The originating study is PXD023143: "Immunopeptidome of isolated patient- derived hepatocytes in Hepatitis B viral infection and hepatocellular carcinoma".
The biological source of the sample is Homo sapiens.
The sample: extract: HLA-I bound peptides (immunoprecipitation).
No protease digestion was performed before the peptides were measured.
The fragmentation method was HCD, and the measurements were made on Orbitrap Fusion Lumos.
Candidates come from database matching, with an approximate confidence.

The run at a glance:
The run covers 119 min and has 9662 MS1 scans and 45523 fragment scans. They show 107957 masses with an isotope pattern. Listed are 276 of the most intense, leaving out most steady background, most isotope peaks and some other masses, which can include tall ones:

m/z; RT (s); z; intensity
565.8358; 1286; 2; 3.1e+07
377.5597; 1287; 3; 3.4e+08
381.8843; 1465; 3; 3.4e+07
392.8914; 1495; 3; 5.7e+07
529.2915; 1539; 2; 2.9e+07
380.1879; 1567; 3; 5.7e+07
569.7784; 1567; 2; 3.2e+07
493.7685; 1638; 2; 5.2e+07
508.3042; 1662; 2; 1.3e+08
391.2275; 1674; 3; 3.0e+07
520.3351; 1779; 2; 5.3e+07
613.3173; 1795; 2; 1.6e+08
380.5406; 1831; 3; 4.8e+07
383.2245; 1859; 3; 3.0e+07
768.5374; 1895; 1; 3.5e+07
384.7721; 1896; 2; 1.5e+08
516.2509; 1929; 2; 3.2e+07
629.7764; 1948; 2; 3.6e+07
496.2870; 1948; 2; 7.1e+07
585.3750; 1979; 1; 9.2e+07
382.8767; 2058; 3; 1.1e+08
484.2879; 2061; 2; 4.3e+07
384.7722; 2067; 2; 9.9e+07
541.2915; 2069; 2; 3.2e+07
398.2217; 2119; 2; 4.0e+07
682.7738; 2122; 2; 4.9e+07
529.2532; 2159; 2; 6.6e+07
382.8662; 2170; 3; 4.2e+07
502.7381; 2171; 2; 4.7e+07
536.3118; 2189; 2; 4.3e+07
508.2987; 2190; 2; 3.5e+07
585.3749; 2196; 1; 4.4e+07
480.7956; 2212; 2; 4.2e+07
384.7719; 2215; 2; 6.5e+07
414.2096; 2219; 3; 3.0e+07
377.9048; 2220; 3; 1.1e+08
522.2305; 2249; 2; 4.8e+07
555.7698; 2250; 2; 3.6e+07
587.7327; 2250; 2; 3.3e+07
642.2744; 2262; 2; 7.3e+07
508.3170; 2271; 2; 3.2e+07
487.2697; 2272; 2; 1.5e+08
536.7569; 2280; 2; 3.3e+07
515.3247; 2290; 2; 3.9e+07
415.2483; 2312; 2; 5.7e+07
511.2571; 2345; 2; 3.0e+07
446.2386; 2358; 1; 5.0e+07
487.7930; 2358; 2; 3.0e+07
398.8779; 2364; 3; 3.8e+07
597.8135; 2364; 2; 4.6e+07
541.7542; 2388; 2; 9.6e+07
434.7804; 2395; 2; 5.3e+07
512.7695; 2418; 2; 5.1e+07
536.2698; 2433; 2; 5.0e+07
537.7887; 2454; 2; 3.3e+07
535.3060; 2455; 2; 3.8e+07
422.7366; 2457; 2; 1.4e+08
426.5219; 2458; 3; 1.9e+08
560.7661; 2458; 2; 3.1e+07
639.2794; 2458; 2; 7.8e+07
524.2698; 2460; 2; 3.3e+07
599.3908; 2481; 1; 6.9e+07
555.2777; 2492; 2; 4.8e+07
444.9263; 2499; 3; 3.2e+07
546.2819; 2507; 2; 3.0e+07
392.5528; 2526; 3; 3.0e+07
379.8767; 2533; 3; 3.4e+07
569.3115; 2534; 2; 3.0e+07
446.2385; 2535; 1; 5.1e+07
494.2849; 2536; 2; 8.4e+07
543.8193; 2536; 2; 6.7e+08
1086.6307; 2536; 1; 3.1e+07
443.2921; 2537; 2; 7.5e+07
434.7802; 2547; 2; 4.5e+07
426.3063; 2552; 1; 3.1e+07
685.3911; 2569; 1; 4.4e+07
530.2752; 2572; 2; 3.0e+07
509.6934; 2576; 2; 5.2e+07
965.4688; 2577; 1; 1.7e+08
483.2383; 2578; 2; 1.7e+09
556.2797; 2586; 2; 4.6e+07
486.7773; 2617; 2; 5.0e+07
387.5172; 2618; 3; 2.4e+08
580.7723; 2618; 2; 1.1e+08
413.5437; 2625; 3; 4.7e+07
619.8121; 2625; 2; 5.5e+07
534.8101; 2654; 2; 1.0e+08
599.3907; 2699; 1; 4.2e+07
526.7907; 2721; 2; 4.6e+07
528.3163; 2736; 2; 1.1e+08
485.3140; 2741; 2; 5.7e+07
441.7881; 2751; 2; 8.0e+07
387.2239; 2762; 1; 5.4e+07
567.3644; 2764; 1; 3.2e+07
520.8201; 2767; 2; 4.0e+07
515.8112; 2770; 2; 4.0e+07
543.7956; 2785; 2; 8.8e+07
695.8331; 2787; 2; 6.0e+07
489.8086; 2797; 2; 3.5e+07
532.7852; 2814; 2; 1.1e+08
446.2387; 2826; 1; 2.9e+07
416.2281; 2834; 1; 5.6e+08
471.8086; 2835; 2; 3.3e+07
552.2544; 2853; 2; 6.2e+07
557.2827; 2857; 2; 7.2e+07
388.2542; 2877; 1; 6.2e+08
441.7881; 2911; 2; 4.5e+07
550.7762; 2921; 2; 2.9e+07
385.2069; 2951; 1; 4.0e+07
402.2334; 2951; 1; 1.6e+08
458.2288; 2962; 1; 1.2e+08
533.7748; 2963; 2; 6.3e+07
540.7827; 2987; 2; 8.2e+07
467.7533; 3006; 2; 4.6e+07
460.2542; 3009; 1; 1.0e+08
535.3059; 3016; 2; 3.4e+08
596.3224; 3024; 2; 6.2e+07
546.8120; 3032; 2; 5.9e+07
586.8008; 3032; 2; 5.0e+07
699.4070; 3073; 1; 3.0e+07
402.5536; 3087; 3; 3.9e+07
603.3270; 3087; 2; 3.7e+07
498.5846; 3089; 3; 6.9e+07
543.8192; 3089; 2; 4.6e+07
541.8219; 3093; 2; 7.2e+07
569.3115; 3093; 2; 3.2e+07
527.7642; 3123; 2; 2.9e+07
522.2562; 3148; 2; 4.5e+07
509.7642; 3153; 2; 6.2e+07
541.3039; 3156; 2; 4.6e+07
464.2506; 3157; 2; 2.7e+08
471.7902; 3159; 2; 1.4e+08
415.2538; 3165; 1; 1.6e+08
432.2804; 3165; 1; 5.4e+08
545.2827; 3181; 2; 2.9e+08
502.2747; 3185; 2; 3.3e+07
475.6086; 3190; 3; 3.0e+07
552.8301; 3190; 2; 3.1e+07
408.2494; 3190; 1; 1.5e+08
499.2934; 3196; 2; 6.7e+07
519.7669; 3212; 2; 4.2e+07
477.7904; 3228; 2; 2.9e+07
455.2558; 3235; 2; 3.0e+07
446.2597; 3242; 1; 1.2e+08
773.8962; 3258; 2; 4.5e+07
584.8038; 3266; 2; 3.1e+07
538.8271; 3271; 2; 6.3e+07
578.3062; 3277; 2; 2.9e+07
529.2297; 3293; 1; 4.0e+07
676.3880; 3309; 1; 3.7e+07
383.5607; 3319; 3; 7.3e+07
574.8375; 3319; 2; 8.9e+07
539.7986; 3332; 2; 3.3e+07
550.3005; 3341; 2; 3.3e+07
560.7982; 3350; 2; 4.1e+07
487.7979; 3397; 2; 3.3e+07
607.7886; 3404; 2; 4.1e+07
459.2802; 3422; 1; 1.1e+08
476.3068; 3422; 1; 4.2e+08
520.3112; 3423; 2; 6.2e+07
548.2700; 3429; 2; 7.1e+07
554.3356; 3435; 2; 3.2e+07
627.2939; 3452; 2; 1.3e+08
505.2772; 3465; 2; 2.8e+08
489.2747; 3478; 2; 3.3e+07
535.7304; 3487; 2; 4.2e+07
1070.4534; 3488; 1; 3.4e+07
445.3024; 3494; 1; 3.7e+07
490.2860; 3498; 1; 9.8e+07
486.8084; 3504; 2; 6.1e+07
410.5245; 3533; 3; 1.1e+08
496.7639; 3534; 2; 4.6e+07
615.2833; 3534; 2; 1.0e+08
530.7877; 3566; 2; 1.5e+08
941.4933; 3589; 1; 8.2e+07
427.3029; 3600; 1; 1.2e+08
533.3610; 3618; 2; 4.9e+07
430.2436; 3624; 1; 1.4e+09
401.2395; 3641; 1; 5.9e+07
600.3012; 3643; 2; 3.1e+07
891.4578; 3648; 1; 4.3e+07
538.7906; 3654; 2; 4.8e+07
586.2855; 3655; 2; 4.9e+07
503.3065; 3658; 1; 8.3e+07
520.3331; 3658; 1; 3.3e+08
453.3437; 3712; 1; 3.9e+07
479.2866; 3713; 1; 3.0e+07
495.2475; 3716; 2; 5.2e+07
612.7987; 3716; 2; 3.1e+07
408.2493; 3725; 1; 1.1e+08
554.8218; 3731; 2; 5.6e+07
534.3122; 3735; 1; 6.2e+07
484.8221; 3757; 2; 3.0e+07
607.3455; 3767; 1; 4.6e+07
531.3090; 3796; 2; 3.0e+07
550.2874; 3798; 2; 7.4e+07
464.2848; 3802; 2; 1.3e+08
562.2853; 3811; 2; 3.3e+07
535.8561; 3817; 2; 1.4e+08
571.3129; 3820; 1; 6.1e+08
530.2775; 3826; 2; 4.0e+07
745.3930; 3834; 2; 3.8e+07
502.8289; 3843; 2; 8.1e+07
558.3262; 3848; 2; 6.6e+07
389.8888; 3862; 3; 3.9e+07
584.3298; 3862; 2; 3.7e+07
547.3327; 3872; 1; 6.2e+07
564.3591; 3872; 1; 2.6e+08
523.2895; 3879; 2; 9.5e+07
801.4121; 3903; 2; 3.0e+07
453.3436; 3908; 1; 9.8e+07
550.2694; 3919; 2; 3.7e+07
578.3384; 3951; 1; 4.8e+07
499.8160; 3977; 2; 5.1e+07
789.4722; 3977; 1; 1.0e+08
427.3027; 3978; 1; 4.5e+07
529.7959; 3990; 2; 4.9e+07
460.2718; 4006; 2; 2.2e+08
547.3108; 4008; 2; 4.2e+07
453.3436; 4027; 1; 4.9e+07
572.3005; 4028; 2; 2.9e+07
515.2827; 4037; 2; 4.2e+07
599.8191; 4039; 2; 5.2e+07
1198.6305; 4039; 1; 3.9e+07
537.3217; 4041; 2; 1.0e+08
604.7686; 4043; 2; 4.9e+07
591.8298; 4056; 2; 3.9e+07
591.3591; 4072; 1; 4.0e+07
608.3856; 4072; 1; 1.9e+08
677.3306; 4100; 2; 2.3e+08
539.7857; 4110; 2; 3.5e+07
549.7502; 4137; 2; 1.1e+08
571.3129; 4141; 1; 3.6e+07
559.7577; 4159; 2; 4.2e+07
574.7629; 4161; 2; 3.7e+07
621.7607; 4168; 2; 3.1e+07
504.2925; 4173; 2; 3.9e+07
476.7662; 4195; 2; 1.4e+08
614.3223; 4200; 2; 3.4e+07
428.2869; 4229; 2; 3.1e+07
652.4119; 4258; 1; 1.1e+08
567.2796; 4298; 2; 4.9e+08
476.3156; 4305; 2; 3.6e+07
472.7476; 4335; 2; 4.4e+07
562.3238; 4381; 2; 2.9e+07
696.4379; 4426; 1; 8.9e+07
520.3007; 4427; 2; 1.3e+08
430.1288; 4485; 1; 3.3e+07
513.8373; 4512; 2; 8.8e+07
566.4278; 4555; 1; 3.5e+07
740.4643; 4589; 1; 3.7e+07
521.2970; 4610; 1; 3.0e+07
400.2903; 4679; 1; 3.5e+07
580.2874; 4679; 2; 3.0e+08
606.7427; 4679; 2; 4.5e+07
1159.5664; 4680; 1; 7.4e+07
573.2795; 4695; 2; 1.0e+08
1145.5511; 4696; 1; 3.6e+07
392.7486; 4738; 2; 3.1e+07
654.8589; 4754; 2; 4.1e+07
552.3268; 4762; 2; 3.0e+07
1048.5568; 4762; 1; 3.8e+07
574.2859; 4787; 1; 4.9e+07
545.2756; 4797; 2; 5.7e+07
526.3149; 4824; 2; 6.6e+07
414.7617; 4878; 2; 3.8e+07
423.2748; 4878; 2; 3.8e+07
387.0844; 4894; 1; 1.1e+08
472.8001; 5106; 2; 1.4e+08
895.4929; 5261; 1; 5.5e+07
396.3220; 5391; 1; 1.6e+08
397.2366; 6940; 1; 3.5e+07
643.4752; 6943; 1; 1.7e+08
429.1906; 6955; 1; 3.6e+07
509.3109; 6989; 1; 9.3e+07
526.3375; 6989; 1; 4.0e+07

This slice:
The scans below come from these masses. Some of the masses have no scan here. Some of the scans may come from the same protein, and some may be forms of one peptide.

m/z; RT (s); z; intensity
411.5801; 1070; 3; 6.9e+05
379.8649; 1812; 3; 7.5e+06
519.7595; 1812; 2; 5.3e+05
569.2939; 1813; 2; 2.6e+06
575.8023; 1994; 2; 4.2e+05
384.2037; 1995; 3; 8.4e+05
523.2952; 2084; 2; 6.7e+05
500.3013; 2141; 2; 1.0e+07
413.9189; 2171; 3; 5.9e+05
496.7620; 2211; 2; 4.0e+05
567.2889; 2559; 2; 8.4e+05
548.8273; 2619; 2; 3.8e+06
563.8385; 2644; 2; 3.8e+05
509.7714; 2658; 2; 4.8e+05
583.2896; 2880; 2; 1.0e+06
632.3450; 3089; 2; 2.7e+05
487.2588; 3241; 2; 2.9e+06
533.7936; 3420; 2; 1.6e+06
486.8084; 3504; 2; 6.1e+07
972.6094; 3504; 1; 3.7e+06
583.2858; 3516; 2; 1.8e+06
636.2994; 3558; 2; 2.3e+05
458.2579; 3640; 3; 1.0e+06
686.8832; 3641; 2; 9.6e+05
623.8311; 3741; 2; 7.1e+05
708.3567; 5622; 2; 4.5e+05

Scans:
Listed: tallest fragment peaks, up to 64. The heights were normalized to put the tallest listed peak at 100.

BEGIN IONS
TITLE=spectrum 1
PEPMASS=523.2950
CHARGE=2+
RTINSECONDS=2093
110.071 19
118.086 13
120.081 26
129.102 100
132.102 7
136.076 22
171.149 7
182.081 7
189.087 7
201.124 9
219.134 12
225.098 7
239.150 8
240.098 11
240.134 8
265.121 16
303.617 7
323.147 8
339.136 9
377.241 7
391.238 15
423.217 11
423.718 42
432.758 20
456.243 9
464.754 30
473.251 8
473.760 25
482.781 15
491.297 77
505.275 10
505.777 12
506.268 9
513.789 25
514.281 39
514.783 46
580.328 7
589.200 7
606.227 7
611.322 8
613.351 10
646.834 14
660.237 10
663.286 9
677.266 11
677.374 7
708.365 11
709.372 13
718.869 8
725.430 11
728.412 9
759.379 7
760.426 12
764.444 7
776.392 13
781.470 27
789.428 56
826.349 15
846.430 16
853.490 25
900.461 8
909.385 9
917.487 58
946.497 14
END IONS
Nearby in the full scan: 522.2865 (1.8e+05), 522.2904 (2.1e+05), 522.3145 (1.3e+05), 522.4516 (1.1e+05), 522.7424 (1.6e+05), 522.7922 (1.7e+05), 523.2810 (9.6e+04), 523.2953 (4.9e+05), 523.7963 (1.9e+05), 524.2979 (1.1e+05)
Match: KQGRTPLM(ox)V
Conf.: near certain
Fragment assignments: {"118.086": "y1", "201.124": "y2-CH4SO", "239.150": "b2-H2O", "240.134": "b2-NH3", "265.121": "y2", "391.238": "b7^2", "456.243": "b8-NH3^2", "464.754": "b8^2", "491.297": "precursor-CH4SO^2", "514.783": "precursor-NH3^2", "725.430": "y7-CH4SO", "764.444": "b7-NH3", "781.470": "b7", "789.428": "y7", "853.490": "y8-CH4SO", "900.461": "y8-NH3", "917.487": "y8"}

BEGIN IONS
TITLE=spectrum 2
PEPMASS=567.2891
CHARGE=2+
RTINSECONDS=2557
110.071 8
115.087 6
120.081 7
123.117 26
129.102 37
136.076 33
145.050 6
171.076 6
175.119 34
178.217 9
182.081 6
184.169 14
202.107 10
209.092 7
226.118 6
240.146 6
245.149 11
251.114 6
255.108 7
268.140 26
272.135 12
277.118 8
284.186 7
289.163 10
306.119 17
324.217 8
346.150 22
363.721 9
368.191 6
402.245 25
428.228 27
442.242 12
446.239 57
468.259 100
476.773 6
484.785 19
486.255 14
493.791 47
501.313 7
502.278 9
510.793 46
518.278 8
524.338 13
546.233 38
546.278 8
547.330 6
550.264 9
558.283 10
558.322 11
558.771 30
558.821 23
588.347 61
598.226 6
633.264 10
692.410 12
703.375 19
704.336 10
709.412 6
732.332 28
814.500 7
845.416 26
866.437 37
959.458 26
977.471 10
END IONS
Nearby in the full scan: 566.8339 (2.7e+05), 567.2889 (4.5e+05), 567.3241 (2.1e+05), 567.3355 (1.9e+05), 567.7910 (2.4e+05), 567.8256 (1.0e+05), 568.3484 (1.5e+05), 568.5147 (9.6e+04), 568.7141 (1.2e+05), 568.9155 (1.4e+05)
Match: (pyro)-QRYDSVINR
Conf.: near certain
Fragment assignments: {"136.076": "immonium Y", "175.119": "y1", "240.146": "a2", "251.114": "b2-NH3", "268.140": "b2", "272.135": "y2-NH3", "289.163": "y2", "402.245": "y3", "501.313": "y4", "546.233": "b4", "558.283": "precursor-H2O^2", "558.771": "precursor-NH3^2", "588.347": "y5", "633.264": "b5", "703.375": "y6", "704.336": "a6", "732.332": "b6", "845.416": "b7", "866.437": "y7", "959.458": "b8"}

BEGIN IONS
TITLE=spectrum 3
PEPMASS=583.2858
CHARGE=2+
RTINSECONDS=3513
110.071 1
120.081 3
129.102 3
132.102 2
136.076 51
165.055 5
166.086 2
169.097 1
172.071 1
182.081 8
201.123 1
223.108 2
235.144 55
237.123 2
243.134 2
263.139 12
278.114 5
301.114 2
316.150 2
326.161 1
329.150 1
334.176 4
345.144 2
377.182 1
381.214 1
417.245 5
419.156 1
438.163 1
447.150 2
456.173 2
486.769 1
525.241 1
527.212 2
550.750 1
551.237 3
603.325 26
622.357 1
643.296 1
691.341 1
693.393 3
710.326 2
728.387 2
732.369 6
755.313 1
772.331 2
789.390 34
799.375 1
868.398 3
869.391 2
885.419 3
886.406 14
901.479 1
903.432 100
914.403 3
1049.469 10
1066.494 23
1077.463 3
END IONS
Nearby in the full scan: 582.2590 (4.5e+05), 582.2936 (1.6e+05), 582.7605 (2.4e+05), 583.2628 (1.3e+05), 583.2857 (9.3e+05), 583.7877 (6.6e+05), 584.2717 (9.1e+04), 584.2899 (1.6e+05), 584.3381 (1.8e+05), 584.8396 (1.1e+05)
Match: VYNGEWREL
Conf.: near certain
Fragment assignments: {"132.102": "y1", "136.076": "immonium Y", "172.071": "NG internal", "235.144": "a2", "243.134": "y2-H2O", "263.139": "b2", "278.114": "YN internal", "301.114": "NGE internal", "377.182": "b3", "417.245": "y3", "525.241": "y8-NH3^2", "603.325": "y4", "732.369": "y5", "789.390": "y6", "885.419": "y7-H2O", "886.406": "y7-NH3", "903.432": "y7", "1049.469": "y8-NH3", "1066.494": "y8"}

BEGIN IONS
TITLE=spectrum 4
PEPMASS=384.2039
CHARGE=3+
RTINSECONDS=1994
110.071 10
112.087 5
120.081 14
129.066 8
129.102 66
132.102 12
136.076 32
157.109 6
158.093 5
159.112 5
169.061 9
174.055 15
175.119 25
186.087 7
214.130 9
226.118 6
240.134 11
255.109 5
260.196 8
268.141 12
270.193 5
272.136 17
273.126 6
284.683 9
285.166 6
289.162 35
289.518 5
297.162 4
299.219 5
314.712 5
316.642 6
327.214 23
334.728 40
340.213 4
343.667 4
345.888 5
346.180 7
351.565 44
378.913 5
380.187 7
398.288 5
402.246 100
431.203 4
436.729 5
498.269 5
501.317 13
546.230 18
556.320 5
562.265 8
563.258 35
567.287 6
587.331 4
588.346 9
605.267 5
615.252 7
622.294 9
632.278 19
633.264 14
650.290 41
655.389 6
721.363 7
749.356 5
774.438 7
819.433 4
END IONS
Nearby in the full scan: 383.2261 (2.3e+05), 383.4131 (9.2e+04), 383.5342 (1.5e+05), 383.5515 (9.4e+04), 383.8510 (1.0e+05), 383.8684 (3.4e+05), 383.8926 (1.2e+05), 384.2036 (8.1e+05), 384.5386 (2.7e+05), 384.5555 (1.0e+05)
Against scan 2, the neutral mass is about 17.03 Da heavier. The peaks in common include scan 2's y1, y2, y3, y4 and y5. Moved by the same mass: that scan's b2 to 285.166, b4 to 563.258, b5 to 650.290, b6 to 749.356.
Match: QRYDSVINR
Conf.: near certain
Fragment assignments: {"112.087": "immonium R-NH3", "136.076": "immonium Y", "157.109": "y1-H2O", "158.093": "y1-NH3", "175.119": "y1", "268.141": "b2-NH3", "272.136": "y2-NH3", "273.126": "b4-H2O^2", "285.166": "b2", "289.162": "y2", "316.642": "b5-H2O^2", "402.246": "y3", "431.203": "b3-NH3", "501.317": "y4", "546.230": "b4-NH3", "563.258": "b4", "588.346": "y5", "622.294": "a5", "632.278": "b5-H2O", "633.264": "b5-NH3", "650.290": "b5", "721.363": "a6", "749.356": "b6"}

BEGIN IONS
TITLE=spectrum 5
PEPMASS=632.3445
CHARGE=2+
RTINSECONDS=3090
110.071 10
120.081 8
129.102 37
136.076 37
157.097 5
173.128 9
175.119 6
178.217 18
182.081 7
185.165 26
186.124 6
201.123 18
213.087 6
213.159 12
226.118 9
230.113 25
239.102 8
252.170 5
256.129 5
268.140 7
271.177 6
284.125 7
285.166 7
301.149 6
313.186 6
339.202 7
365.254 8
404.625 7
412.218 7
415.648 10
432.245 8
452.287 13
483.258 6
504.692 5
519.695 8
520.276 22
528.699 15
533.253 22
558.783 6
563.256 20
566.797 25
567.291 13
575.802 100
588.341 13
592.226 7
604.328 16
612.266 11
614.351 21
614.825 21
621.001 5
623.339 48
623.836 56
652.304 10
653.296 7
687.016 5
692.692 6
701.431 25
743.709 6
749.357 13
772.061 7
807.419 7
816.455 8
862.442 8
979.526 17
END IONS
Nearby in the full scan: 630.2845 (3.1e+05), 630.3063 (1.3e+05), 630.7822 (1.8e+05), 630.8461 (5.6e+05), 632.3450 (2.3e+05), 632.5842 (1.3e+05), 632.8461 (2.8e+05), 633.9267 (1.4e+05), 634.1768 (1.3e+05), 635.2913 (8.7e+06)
Relative to scan 4, the neutral mass is about 113.08 Da heavier. Shared peaks include scan 4's b2, b4 and b6. Shifted by that mass: that scan's y5 to 701.431 (y6 here).
Match: QRYDSVINRL
Conf.: near certain
Fragment assignments: {"136.076": "immonium Y", "268.140": "b2-NH3", "271.177": "y2-NH3", "285.166": "b2", "563.256": "b4", "566.797": "b9^2", "623.339": "precursor-H2O^2", "623.836": "precursor-NH3^2", "701.431": "y6", "749.357": "b6", "816.455": "y7", "862.442": "b7", "979.526": "y8"}

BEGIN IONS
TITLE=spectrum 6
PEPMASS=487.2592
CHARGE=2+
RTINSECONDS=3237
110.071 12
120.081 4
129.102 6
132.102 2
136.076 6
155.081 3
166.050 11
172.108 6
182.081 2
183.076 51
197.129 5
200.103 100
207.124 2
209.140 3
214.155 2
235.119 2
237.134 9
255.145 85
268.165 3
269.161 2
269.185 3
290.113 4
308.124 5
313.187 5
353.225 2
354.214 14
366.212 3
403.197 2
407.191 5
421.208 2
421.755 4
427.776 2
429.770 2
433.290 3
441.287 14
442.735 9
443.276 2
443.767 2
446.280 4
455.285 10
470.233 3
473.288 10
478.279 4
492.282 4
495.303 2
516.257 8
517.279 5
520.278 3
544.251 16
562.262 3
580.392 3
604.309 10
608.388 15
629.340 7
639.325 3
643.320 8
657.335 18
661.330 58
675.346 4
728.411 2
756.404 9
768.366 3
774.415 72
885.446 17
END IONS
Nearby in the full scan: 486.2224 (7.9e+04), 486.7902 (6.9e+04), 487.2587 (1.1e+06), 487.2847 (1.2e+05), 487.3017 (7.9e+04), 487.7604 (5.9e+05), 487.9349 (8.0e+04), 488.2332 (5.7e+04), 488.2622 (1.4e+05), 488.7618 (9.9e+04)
Match: AQIGSYVHV
Conf.: near certain
Fragment assignments: {"110.071": "immonium H", "136.076": "immonium Y", "172.108": "a2", "183.076": "b2-NH3", "200.103": "b2", "237.134": "y2-H2O", "255.145": "y2", "290.113": "GSY-H2O internal", "308.124": "GSY internal", "313.187": "b3", "354.214": "y3", "407.191": "GSYV internal", "421.208": "IGSY internal", "442.735": "y8-H2O^2", "517.279": "y4", "604.309": "y5", "643.320": "y6-H2O", "661.330": "y6", "756.404": "y7-H2O", "774.415": "y7", "885.446": "y8-NH3"}

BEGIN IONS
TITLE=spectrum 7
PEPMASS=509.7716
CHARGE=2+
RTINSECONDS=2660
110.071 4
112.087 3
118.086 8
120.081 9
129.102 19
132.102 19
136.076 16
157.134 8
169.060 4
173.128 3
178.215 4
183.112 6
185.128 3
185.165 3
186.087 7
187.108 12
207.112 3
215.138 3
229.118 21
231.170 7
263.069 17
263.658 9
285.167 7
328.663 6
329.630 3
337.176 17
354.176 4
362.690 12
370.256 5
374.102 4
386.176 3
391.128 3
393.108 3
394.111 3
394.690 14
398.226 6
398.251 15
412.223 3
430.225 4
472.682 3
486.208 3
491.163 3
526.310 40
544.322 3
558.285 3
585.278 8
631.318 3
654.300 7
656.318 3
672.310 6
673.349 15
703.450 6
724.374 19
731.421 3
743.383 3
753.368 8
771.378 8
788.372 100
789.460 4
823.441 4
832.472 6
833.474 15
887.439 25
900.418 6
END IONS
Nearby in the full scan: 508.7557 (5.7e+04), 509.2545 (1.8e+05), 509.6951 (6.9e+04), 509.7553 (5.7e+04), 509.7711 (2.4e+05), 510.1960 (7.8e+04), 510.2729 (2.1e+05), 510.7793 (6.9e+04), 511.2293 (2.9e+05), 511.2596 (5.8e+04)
Match: RQLQM(ox)DVI
Conf.: near certain
Fragment assignments: {"112.087": "immonium R-NH3", "132.102": "y1", "231.170": "y2", "263.069": "M(ox)D internal", "263.658": "b4^2", "285.167": "b2", "328.663": "b5-NH3^2", "337.176": "b5^2", "370.256": "a3", "386.176": "b6-NH3^2", "391.128": "QM(ox)D internal", "394.690": "b6^2", "398.251": "b3", "526.310": "b4", "656.318": "b5-NH3", "673.349": "b5", "724.374": "b6-CH4SO", "788.372": "b6", "823.441": "b7-CH4SO", "887.439": "b7"}

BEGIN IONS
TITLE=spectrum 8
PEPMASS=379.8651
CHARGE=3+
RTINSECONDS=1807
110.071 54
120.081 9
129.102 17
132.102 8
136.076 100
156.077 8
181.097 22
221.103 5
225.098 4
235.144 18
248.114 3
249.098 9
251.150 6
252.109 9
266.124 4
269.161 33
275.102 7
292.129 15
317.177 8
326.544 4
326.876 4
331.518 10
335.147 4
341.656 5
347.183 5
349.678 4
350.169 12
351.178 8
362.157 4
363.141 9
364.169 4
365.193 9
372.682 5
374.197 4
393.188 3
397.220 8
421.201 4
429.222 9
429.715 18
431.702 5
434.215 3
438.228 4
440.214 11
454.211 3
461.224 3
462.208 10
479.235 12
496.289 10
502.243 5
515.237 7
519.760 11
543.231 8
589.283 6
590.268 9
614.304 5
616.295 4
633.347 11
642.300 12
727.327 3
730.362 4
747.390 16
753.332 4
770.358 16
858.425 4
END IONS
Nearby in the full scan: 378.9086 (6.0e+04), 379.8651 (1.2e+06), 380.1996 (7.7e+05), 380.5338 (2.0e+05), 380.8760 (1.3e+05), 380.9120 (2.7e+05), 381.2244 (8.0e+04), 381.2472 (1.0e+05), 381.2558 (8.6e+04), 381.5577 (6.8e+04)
Match: VYQNHVQHL
Conf.: near certain
Fragment assignments: {"110.071": "immonium H", "132.102": "y1", "136.076": "immonium Y", "235.144": "a2", "251.150": "y2-H2O", "252.109": "NH internal", "266.124": "QH internal", "269.161": "y2", "292.129": "YQ internal", "317.177": "y5^2", "351.178": "NHV internal", "365.193": "HVQ internal", "374.197": "y6^2", "397.220": "y3", "429.715": "y7-NH3^2", "438.228": "y7^2", "479.235": "QNHV internal", "496.289": "y4", "519.760": "y8^2", "543.231": "YQNH internal", "614.304": "a5", "633.347": "y5", "642.300": "b5", "730.362": "y6-NH3", "747.390": "y6", "858.425": "y7-NH3"}

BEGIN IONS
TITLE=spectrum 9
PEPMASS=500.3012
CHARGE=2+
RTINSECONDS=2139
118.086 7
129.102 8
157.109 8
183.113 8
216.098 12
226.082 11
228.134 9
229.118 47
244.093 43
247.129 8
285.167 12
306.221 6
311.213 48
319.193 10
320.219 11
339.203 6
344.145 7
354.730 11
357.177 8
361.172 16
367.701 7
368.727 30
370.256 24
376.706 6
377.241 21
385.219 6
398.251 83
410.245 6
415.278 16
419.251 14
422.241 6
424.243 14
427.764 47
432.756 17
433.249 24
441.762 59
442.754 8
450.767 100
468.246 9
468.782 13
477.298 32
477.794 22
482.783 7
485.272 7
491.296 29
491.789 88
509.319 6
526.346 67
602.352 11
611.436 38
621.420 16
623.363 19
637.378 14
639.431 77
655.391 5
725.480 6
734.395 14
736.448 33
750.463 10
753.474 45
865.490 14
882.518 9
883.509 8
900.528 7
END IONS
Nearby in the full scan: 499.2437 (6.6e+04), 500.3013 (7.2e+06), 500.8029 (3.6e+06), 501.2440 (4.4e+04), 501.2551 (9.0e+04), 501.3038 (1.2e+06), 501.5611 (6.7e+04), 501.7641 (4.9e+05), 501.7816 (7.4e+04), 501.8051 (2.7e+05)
Match: RQIKINEV
Conf.: near certain
Fragment assignments: {"118.086": "y1", "216.098": "NE-CO internal", "226.082": "NE-H2O internal", "228.134": "IN internal", "229.118": "y2-H2O", "244.093": "NE internal", "247.129": "y2", "285.167": "b2", "311.213": "b5-H2O^2", "320.219": "b5^2", "344.145": "y3-NH3", "357.177": "INE internal", "361.172": "y3", "368.727": "b6-NH3^2", "370.256": "a3", "377.241": "b6^2", "398.251": "b3", "432.756": "b7-H2O^2", "433.249": "b7-NH3^2", "441.762": "b7^2", "485.272": "KINE internal", "491.296": "precursor-H2O^2", "491.789": "precursor-NH3^2", "509.319": "b4-NH3", "526.346": "b4", "602.352": "y5", "611.436": "a5", "621.420": "b5-H2O", "639.431": "b5", "725.480": "a6", "736.448": "b6-NH3", "753.474": "b6", "865.490": "b7-NH3", "882.518": "b7"}

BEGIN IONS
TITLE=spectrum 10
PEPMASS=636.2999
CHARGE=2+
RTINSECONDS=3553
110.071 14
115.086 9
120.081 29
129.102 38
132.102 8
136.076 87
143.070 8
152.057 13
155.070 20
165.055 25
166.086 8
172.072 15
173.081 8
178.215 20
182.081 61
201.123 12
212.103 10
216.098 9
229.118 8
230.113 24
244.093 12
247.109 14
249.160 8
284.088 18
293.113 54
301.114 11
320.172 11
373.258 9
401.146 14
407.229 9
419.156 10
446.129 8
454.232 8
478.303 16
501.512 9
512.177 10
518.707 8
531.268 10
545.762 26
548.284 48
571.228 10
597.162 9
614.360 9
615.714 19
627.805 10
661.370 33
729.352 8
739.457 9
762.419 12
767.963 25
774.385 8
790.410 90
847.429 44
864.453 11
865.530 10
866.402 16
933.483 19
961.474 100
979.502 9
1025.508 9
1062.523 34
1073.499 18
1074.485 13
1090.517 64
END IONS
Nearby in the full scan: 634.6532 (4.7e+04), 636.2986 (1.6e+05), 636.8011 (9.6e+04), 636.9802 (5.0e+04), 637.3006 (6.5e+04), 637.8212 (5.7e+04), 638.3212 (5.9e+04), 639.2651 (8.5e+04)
Match: YRLDLEGNEY
Conf.: near certain
Fragment assignments: {"136.076": "immonium Y", "172.072": "GN internal", "182.081": "y1", "201.123": "LD-CO internal", "216.098": "NE-CO internal", "229.118": "LD internal", "244.093": "NE internal", "293.113": "y2-H2O", "301.114": "EGN internal", "320.172": "b2", "545.762": "b9^2", "548.284": "b4", "661.370": "b5", "762.419": "a6", "790.410": "b6", "847.429": "b7", "933.483": "a8", "961.474": "b8", "1062.523": "a9", "1073.499": "b9-NH3", "1090.517": "b9"}

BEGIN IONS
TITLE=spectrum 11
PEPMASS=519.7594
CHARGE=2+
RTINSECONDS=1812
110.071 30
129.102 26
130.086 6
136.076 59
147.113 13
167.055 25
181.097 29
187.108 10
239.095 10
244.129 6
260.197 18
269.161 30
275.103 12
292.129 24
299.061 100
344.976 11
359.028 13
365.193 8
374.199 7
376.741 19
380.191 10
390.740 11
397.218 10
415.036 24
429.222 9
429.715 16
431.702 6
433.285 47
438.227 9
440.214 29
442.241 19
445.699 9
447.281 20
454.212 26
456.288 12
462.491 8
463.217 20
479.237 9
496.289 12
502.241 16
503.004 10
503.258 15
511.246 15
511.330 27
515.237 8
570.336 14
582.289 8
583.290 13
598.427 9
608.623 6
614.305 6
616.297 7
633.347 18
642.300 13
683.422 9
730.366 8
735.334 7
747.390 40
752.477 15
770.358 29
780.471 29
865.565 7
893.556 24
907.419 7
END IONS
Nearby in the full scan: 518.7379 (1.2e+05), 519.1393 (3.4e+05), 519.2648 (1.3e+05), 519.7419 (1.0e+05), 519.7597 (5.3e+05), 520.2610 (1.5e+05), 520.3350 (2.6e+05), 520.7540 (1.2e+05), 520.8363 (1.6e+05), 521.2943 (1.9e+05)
Compared with scan 8, the neutral mass is about 99.07 Da lighter. The peaks in common include that scan's y2, y3, y4, y5, y6, y6^2 and y7^2.
Match: YQNHVQHL
Conf.: near certain
Fragment assignments: {"110.071": "immonium H", "136.076": "immonium Y", "269.161": "y2", "275.103": "b2-NH3", "292.129": "b2", "365.193": "HVQ internal", "374.199": "y6^2", "380.191": "y3-NH3", "397.218": "y3", "429.715": "y7-NH3^2", "438.227": "y7^2", "445.699": "b7-NH3^2", "454.212": "b7^2", "479.237": "QNHV internal", "496.289": "y4", "511.246": "precursor-NH3^2", "614.305": "a5", "633.347": "y5", "642.300": "b5", "730.366": "y6-NH3", "747.390": "y6", "770.358": "b6", "907.419": "b7"}
Probably co-isolated: GRIDKPILK (2+, m/z 520.34): y1 147.113, y2 260.197, b4 442.241, b5 570.336, y5 598.427, b7 780.471, b8 893.556

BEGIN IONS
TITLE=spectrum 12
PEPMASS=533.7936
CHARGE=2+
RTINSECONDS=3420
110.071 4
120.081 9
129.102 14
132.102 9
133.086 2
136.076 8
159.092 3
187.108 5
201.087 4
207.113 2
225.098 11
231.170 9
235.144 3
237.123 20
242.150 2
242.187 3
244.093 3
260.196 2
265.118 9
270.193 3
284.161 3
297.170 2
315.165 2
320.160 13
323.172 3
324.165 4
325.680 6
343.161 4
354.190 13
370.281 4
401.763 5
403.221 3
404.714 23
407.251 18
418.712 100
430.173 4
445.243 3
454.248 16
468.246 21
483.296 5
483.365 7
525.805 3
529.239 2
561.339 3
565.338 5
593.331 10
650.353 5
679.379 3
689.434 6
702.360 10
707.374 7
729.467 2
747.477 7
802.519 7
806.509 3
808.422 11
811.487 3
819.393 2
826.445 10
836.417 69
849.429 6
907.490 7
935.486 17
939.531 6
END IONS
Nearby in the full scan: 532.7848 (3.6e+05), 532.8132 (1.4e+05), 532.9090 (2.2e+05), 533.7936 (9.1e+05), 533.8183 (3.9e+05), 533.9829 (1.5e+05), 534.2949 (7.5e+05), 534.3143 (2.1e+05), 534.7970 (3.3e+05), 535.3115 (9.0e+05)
Match: RLHWGGEVI
Conf.: near certain
Fragment assignments: {"110.071": "immonium H", "132.102": "y1", "159.092": "immonium W", "231.170": "y2", "244.093": "GGE internal", "270.193": "b2", "297.170": "b4^2", "325.680": "b5^2", "343.161": "GGEV internal", "354.190": "b6^2", "407.251": "b3", "418.712": "b7^2", "430.173": "WGGE internal", "468.246": "b8^2", "565.338": "a4", "593.331": "b4", "650.353": "b5", "679.379": "a6", "707.374": "b6", "808.422": "a7", "819.393": "b7-NH3", "836.417": "b7", "907.490": "a8", "935.486": "b8"}

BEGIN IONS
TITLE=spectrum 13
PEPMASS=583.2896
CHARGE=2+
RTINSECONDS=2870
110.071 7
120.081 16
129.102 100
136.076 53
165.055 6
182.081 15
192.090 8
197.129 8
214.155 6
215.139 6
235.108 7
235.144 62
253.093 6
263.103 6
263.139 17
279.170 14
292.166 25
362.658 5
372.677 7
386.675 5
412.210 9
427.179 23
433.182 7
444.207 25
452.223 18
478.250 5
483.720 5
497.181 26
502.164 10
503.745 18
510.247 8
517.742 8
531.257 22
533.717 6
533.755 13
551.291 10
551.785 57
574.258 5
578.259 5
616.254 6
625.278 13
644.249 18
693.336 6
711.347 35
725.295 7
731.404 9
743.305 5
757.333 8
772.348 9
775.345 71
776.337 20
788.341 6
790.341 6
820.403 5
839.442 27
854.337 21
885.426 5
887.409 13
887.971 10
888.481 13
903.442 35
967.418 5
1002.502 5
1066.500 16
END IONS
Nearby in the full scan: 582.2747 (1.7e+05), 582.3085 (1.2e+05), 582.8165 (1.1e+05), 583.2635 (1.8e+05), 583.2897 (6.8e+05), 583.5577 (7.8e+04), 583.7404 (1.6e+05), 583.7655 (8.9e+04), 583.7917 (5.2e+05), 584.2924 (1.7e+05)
Match: VYKPM(ox)HDFL
Conf.: near certain
Fragment assignments: {"110.071": "immonium H", "120.081": "immonium F", "136.076": "immonium Y", "235.144": "a2", "263.139": "b2", "279.170": "y2", "444.207": "b7^2", "452.223": "y7^2", "497.181": "PM(ox)HD internal", "510.247": "KPM(ox)H internal", "517.742": "b8^2", "531.257": "y4", "533.755": "y8^2", "551.291": "precursor-CH4SO^2", "644.249": "PM(ox)HDF internal", "711.347": "y6-CH4SO", "757.333": "y6-H2O", "775.345": "y6", "839.442": "y7-CH4SO", "885.426": "y7-H2O", "887.409": "b7", "903.442": "y7", "1002.502": "y8-CH4SO", "1066.500": "y8"}

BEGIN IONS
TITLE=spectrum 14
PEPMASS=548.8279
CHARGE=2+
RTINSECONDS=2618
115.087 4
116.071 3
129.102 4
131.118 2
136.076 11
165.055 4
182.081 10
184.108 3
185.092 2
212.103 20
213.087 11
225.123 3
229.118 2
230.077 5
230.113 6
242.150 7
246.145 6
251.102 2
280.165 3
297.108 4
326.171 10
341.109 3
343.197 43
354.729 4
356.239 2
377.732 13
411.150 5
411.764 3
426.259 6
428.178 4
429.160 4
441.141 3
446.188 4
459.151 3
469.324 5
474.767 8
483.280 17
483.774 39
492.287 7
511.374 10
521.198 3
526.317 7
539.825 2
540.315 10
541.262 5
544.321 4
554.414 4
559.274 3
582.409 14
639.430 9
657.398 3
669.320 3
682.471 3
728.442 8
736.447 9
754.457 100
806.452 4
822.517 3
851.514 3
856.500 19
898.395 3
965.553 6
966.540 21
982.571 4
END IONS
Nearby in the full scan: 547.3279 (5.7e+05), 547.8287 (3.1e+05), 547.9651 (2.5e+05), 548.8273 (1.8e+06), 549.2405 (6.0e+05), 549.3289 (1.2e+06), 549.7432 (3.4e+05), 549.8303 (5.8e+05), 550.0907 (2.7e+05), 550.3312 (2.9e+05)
Match: ARKLIGDPNL
Conf.: near certain
Fragment assignments: {"184.108": "PN-CO internal", "185.092": "DP-CO internal", "212.103": "PN internal", "213.087": "DP internal", "229.118": "y2-NH3", "246.145": "y2", "326.171": "y3-NH3", "343.197": "y3", "356.239": "b3", "377.732": "b7^2", "426.259": "b8^2", "469.324": "b4", "474.767": "b9-NH3^2", "483.280": "b9^2", "511.374": "RKLI internal", "539.825": "precursor-H2O^2", "540.315": "precursor-NH3^2", "554.414": "a5", "582.409": "b5", "639.430": "b6", "736.447": "b7-H2O", "754.457": "b7", "851.514": "b8", "965.553": "b9"}

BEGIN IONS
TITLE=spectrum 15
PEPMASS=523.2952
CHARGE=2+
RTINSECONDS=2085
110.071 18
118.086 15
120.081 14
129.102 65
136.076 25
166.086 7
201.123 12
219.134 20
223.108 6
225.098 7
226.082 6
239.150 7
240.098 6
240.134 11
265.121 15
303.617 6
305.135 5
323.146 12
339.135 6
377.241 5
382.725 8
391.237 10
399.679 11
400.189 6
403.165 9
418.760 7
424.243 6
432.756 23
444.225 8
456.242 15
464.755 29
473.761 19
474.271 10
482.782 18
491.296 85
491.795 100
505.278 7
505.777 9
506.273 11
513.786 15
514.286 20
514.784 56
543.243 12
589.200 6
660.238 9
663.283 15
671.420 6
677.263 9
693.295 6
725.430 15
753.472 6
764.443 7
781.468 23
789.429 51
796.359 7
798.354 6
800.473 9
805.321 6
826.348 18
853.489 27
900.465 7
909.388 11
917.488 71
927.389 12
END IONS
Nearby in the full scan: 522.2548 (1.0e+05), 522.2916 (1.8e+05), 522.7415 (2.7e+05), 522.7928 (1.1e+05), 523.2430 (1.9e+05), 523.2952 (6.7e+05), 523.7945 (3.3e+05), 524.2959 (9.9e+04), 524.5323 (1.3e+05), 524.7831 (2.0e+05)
Same precursor as scan 1 and at about the same time. The peaks in common include scan 1's b7, b7^2, b8^2, y1, y2, y7 and y8.
Match: KQGRTPLM(ox)V
Conf.: near certain
Fragment assignments: {"118.086": "y1", "201.123": "y2-CH4SO", "239.150": "b2-H2O", "240.134": "b2-NH3", "265.121": "y2", "382.725": "b7-NH3^2", "391.237": "b7^2", "456.242": "b8-NH3^2", "464.755": "b8^2", "491.296": "precursor-CH4SO^2", "491.795": "precursor-CH4SO^2+i", "514.286": "precursor-H2O^2", "514.784": "precursor-NH3^2", "725.430": "y7-CH4SO", "753.472": "a7", "764.443": "b7-NH3", "781.468": "b7", "789.429": "y7", "853.489": "y8-CH4SO", "900.465": "y8-NH3", "917.488": "y8"}

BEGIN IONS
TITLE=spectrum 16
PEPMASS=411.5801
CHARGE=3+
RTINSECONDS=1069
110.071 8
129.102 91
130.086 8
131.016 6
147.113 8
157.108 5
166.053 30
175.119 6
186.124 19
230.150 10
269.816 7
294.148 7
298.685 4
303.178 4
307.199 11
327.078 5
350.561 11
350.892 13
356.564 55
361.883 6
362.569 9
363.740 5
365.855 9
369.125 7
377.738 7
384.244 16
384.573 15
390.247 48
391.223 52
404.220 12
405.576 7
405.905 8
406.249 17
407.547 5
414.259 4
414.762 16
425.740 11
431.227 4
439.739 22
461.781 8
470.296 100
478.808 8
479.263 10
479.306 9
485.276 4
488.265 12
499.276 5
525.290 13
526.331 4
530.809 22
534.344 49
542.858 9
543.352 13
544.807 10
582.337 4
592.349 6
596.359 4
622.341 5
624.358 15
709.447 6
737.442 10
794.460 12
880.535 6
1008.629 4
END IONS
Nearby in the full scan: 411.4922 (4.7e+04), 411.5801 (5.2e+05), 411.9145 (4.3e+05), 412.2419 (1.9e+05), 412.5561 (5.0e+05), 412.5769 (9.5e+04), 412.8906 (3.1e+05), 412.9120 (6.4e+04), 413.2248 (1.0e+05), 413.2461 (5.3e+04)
Match: RRTQVLGKKM(ox)
Conf.: near certain
Fragment assignments: {"157.108": "b2^2", "166.053": "y1", "230.150": "y2-CH4SO", "294.148": "y2", "377.738": "b6^2", "390.247": "precursor-CH4SO^3", "405.576": "precursor-H2O^3", "405.905": "precursor-NH3^3", "406.249": "b7^2", "414.259": "b3", "461.781": "b8-NH3^2", "470.296": "b8^2", "479.263": "y4", "525.290": "b4-NH3", "534.344": "b9^2", "592.349": "y5", "624.358": "b5-NH3", "737.442": "b6-NH3", "794.460": "b7-NH3"}

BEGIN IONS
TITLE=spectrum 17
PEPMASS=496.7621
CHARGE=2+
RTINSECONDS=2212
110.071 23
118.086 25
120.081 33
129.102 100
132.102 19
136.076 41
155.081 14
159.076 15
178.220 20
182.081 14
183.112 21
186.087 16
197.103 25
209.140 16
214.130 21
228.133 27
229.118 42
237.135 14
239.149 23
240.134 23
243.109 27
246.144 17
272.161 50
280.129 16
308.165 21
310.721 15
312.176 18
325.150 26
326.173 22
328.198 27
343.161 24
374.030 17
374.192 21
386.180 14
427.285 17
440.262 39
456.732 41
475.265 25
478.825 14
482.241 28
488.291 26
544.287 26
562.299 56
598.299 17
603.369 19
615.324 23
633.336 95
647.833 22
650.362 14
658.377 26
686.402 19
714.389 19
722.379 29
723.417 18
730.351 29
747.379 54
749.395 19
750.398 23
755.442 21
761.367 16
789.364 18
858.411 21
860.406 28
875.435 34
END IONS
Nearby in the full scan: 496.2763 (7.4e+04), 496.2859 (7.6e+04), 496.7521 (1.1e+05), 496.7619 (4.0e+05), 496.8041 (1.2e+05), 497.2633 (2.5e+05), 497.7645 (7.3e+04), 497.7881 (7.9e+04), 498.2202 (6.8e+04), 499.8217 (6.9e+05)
Match: KQAFSANQV
Conf.: near certain
Fragment assignments: {"118.086": "y1", "120.081": "immonium F", "228.133": "y2-H2O", "229.118": "y2-NH3", "239.149": "b2-H2O", "240.134": "b2-NH3", "246.144": "y2", "308.165": "b6-H2O^2", "328.198": "b3", "343.161": "y3-NH3", "374.192": "b7^2", "475.265": "b4", "544.287": "b5-H2O", "562.299": "b5", "615.324": "b6-H2O", "633.336": "b6", "730.351": "b7-NH3", "747.379": "b7", "858.411": "b8-NH3", "875.435": "b8"}

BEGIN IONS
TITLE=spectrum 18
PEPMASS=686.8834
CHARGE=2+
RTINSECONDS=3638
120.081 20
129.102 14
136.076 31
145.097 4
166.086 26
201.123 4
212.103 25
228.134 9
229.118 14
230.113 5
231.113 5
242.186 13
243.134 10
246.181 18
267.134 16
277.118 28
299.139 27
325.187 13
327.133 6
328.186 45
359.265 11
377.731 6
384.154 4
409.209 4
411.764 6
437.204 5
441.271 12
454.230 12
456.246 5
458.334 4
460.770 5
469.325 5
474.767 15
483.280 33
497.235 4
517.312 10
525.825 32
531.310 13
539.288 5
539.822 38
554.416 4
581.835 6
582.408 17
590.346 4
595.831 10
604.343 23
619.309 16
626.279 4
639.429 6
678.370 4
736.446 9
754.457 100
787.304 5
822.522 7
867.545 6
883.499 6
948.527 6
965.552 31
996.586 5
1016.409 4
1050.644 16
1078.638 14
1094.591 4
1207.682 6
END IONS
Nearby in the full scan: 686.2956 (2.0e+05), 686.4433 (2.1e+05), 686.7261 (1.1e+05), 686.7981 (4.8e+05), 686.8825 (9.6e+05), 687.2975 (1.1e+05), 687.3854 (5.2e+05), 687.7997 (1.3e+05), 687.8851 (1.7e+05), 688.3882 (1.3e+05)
Against scan 14, the neutral mass is about 276.11 Da heavier. The peaks in common include that scan's b4, b5, b6, b7, b7^2, b9 and b9^2. Moved by the same mass: scan 14's y3 to 619.309 (y5 here).
Match: ARKLIGDPNLEF
Conf.: near certain
Fragment assignments: {"120.081": "immonium F", "166.086": "y1", "212.103": "PN internal", "228.134": "NL internal", "242.186": "KL internal", "243.134": "LE internal", "277.118": "y2-H2O", "325.187": "PNL internal", "327.133": "DPN internal", "377.731": "b7^2", "384.154": "GDPN internal", "454.230": "PNLE internal", "469.325": "b4", "474.767": "b9-NH3^2", "483.280": "b9^2", "531.310": "b10-NH3^2", "539.822": "b10^2", "554.416": "a5", "582.408": "b5", "595.831": "b11-NH3^2", "604.343": "b11^2", "619.309": "y5", "639.429": "b6", "678.370": "precursor-NH3^2", "736.446": "b7-H2O", "754.457": "b7", "948.527": "b9-NH3", "965.552": "b9", "1050.644": "a10", "1078.638": "b10", "1207.682": "b11"}

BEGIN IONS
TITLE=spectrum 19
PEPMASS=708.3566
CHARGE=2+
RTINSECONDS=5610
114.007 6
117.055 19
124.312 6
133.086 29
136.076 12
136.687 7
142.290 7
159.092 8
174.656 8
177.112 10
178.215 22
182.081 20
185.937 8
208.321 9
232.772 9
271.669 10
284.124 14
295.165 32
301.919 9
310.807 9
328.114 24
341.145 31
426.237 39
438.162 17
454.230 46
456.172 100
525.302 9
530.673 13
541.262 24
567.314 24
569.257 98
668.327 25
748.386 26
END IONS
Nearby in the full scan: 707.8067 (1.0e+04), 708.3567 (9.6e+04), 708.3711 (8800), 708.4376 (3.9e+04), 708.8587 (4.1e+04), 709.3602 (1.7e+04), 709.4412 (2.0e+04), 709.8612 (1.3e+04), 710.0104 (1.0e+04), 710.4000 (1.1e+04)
Match: (pyro)-QSEQLVPADGILY
Conf.: near certain
Fragment assignments: {"136.076": "immonium Y", "182.081": "y1", "284.124": "PAD internal", "295.165": "y2", "328.114": "b3", "341.145": "PADG internal", "438.162": "b4-H2O", "454.230": "PADGI internal", "456.172": "b4", "541.262": "a5", "567.314": "PADGIL internal", "569.257": "b5", "668.327": "b6", "748.386": "y7"}

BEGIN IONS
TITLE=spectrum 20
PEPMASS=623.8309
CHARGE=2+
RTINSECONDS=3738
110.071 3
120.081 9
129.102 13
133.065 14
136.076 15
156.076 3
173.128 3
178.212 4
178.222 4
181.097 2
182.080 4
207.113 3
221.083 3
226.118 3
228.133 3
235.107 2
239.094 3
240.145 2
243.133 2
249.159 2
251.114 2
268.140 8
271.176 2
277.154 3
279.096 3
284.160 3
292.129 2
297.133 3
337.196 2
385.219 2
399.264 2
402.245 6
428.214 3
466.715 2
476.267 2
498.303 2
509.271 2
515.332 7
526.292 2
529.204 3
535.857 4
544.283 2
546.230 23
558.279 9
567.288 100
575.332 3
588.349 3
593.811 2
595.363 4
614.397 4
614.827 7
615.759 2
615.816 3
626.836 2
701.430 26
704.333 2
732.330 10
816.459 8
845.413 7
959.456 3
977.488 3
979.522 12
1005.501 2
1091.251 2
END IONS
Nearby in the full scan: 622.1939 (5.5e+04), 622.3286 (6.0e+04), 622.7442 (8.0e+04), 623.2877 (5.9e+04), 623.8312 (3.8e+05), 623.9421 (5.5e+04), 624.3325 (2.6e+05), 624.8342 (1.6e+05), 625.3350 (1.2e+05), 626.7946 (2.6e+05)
Relative to scan 5, this peptide measures about 17.03 Da lighter. Shared peaks include scan 5's y6, y7 and y8. Shifted by that mass, divided by the ion's charge: scan 5's b2 to 268.140, b4 to 546.230, b6 to 732.330, b7 to 845.413, b9^2 to 558.279.
Match: (pyro)-QRYDSVINRL
Conf.: near certain
Fragment assignments: {"136.076": "immonium Y", "240.145": "a2", "251.114": "b2-NH3", "268.140": "b2", "271.176": "y2-NH3", "385.219": "y3-NH3", "402.245": "y3", "498.303": "y4-NH3", "515.332": "y4", "529.204": "b4-NH3", "546.230": "b4", "558.279": "b9^2", "614.397": "y5", "614.827": "precursor-H2O^2", "701.430": "y6", "704.333": "a6", "732.330": "b6", "816.459": "y7", "845.413": "b7", "959.456": "b8", "979.522": "y8"}

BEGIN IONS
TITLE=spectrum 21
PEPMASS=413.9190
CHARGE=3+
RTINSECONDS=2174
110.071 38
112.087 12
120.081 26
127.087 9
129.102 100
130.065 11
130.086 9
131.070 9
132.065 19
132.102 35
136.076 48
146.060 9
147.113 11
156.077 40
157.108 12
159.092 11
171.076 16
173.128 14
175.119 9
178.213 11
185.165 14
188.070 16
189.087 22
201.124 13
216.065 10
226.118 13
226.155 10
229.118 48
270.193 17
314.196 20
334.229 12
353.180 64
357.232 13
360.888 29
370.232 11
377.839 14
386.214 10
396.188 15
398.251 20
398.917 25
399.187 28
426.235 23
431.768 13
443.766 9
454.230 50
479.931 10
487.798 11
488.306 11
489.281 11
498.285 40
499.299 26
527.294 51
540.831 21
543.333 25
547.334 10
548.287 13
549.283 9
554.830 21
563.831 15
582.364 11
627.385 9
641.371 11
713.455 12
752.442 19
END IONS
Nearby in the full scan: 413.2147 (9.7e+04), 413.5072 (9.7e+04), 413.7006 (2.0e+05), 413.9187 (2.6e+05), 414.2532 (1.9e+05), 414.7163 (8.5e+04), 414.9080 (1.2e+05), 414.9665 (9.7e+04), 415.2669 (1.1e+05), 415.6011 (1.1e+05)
Match: RLQEPKKDLI
Conf.: near certain
Fragment assignments: {"112.087": "immonium R-NH3", "127.087": "b2-NH3^2", "132.102": "y1", "270.193": "b2", "357.232": "y6^2", "398.251": "b3", "431.768": "b7-H2O^2", "488.306": "y4", "489.281": "b8-H2O^2", "498.285": "b8^2", "499.299": "a4", "527.294": "b4", "554.830": "b9^2", "582.364": "PKKDL internal", "713.455": "y6", "752.442": "b6"}

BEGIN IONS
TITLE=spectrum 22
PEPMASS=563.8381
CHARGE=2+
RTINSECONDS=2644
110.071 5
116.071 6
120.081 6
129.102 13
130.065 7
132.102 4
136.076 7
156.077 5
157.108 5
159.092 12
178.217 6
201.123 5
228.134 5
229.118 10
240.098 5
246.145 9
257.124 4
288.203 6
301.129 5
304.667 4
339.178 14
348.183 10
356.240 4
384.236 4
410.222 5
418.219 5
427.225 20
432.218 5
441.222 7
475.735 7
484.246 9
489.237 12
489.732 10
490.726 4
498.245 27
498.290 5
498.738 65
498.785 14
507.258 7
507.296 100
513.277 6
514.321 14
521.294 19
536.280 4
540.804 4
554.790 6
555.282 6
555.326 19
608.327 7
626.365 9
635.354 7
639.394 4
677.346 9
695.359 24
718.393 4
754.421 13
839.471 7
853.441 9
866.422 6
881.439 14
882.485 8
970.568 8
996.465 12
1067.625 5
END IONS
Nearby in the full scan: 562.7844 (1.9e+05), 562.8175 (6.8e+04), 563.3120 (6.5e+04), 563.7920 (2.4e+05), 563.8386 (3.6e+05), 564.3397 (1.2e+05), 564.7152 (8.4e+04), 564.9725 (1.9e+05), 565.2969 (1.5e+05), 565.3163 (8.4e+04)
Match: RQLLQAERI
Conf.: very likely
Fragment assignments: {"132.102": "y1", "288.203": "y2", "498.290": "b8^2", "555.326": "precursor-NH3^2", "639.394": "b5", "839.471": "b7", "970.568": "y8"}
Probably co-isolated: RQVHSSWNL (2+, m/z 563.79): y2 246.145, b3 384.236, b4 521.294, b5 608.327, b6 695.359, b7 881.439

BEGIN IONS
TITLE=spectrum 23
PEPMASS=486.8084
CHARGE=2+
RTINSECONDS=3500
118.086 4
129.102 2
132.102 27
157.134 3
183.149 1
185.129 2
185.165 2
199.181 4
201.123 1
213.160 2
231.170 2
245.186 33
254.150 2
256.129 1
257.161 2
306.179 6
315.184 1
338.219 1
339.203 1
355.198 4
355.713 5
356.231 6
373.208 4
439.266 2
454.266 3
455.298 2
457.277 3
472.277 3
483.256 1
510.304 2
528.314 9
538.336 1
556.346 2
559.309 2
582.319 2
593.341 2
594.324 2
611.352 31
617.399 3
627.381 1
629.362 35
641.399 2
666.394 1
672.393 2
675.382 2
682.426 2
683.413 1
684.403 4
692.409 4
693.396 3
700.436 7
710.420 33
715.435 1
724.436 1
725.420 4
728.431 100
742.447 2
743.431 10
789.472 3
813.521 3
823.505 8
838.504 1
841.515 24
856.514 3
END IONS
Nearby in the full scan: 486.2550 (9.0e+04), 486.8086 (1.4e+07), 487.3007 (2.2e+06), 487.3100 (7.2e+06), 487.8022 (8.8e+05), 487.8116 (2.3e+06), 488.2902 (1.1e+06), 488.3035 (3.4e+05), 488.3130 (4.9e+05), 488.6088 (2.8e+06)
Match: KQVTATVLI
Conf.: near certain
Fragment assignments: {"132.102": "y1", "185.165": "VL-CO internal", "201.123": "VT internal", "213.160": "VL internal", "245.186": "y2", "257.161": "b2", "306.179": "b6-H2O^2", "315.184": "b6^2", "338.219": "b3-H2O", "339.203": "b3-NH3", "355.713": "b7-H2O^2", "356.231": "b3", "373.208": "VTAT internal", "439.266": "b4-H2O", "457.277": "b4", "510.304": "b5-H2O", "528.314": "b5", "611.352": "b6-H2O", "629.362": "b6", "700.436": "a7", "710.420": "b7-H2O", "728.431": "b7", "813.521": "a8", "823.505": "b8-H2O", "841.515": "b8"}

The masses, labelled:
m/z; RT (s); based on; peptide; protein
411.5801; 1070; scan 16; RRTQVLGKKM(ox); PHAX
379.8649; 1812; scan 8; VYQNHVQHL; ARHGAP5
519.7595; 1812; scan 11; YQNHVQHL; ARHGAP5
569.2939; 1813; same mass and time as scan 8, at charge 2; VYQNHVQHL; ARHGAP5
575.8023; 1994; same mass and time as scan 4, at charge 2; QRYDSVINR; PCF11
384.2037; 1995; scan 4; QRYDSVINR; PCF11
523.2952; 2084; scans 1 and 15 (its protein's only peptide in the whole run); KQGRTPLM(ox)V; TANC1 (rests on one peptide)
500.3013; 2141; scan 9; RQIKINEV; TWF1
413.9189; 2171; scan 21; RLQEPKKDLI; PHAX
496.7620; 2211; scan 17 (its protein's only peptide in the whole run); KQAFSANQV; RETSAT (rests on one peptide)
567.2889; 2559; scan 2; (pyro)-QRYDSVINR; PCF11
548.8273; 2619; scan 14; ARKLIGDPNL; RAN
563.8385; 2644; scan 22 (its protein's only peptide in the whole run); RQLLQAERI; NIN (rests on one peptide)
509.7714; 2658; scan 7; RQLQM(ox)DVI; TWF1
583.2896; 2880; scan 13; VYKPM(ox)HDFL; SURF4
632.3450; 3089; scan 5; QRYDSVINRL; PCF11
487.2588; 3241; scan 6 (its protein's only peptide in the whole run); AQIGSYVHV; DCTN5 (rests on one peptide)
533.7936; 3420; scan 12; RLHWGGEVI; BAAT
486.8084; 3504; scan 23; KQVTATVLI; BAAT
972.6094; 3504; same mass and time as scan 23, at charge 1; KQVTATVLI; BAAT
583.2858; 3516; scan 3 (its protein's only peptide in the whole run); VYNGEWREL; C8A (rests on one peptide)
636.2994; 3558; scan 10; YRLDLEGNEY; ARHGAP5
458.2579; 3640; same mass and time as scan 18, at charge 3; ARKLIGDPNLEF; RAN
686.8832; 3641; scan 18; ARKLIGDPNLEF; RAN
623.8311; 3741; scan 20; (pyro)-QRYDSVINRL; PCF11
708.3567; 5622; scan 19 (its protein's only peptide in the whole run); (pyro)-QSEQLVPADGILY; TYMP (rests on one peptide)

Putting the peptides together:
- Scans 2, 4, 5 and 20: 2 peptides of Pre-mRNA cleavage complex 2 protein Pcf11 (PCF11, O94913). These scans cover residues 1328-1337 of its 1555 residues.
- Scans 7 and 9: 2 peptides of Twinfilin-1 (TWF1, Q12792). These scans cover residues 155-162 and 285-292 of its 350 residues.
- Scans 8, 10 and 11: 3 peptides of Rho GTPase-activating protein 5 (ARHGAP5, Q13017). These scans cover residues 413-421 and 1010-1019 of its 1502 residues.
- Scans 12 and 23: 2 peptides of Bile acid-CoA:amino acid N-acyltransferase (BAAT, Q14032). These scans cover residues 249-257 and 381-389 of its 418 residues.
- Scans 14 and 18: 2 peptides of GTP-binding nuclear protein Ran (RAN, P62826). These scans cover residues 165-176 of its 216 residues.
- Scans 16 and 21: 2 peptides of Phosphorylated adapter RNA export protein (PHAX, Q9H814). These scans cover residues 237-246 and 325-334 of its 394 residues.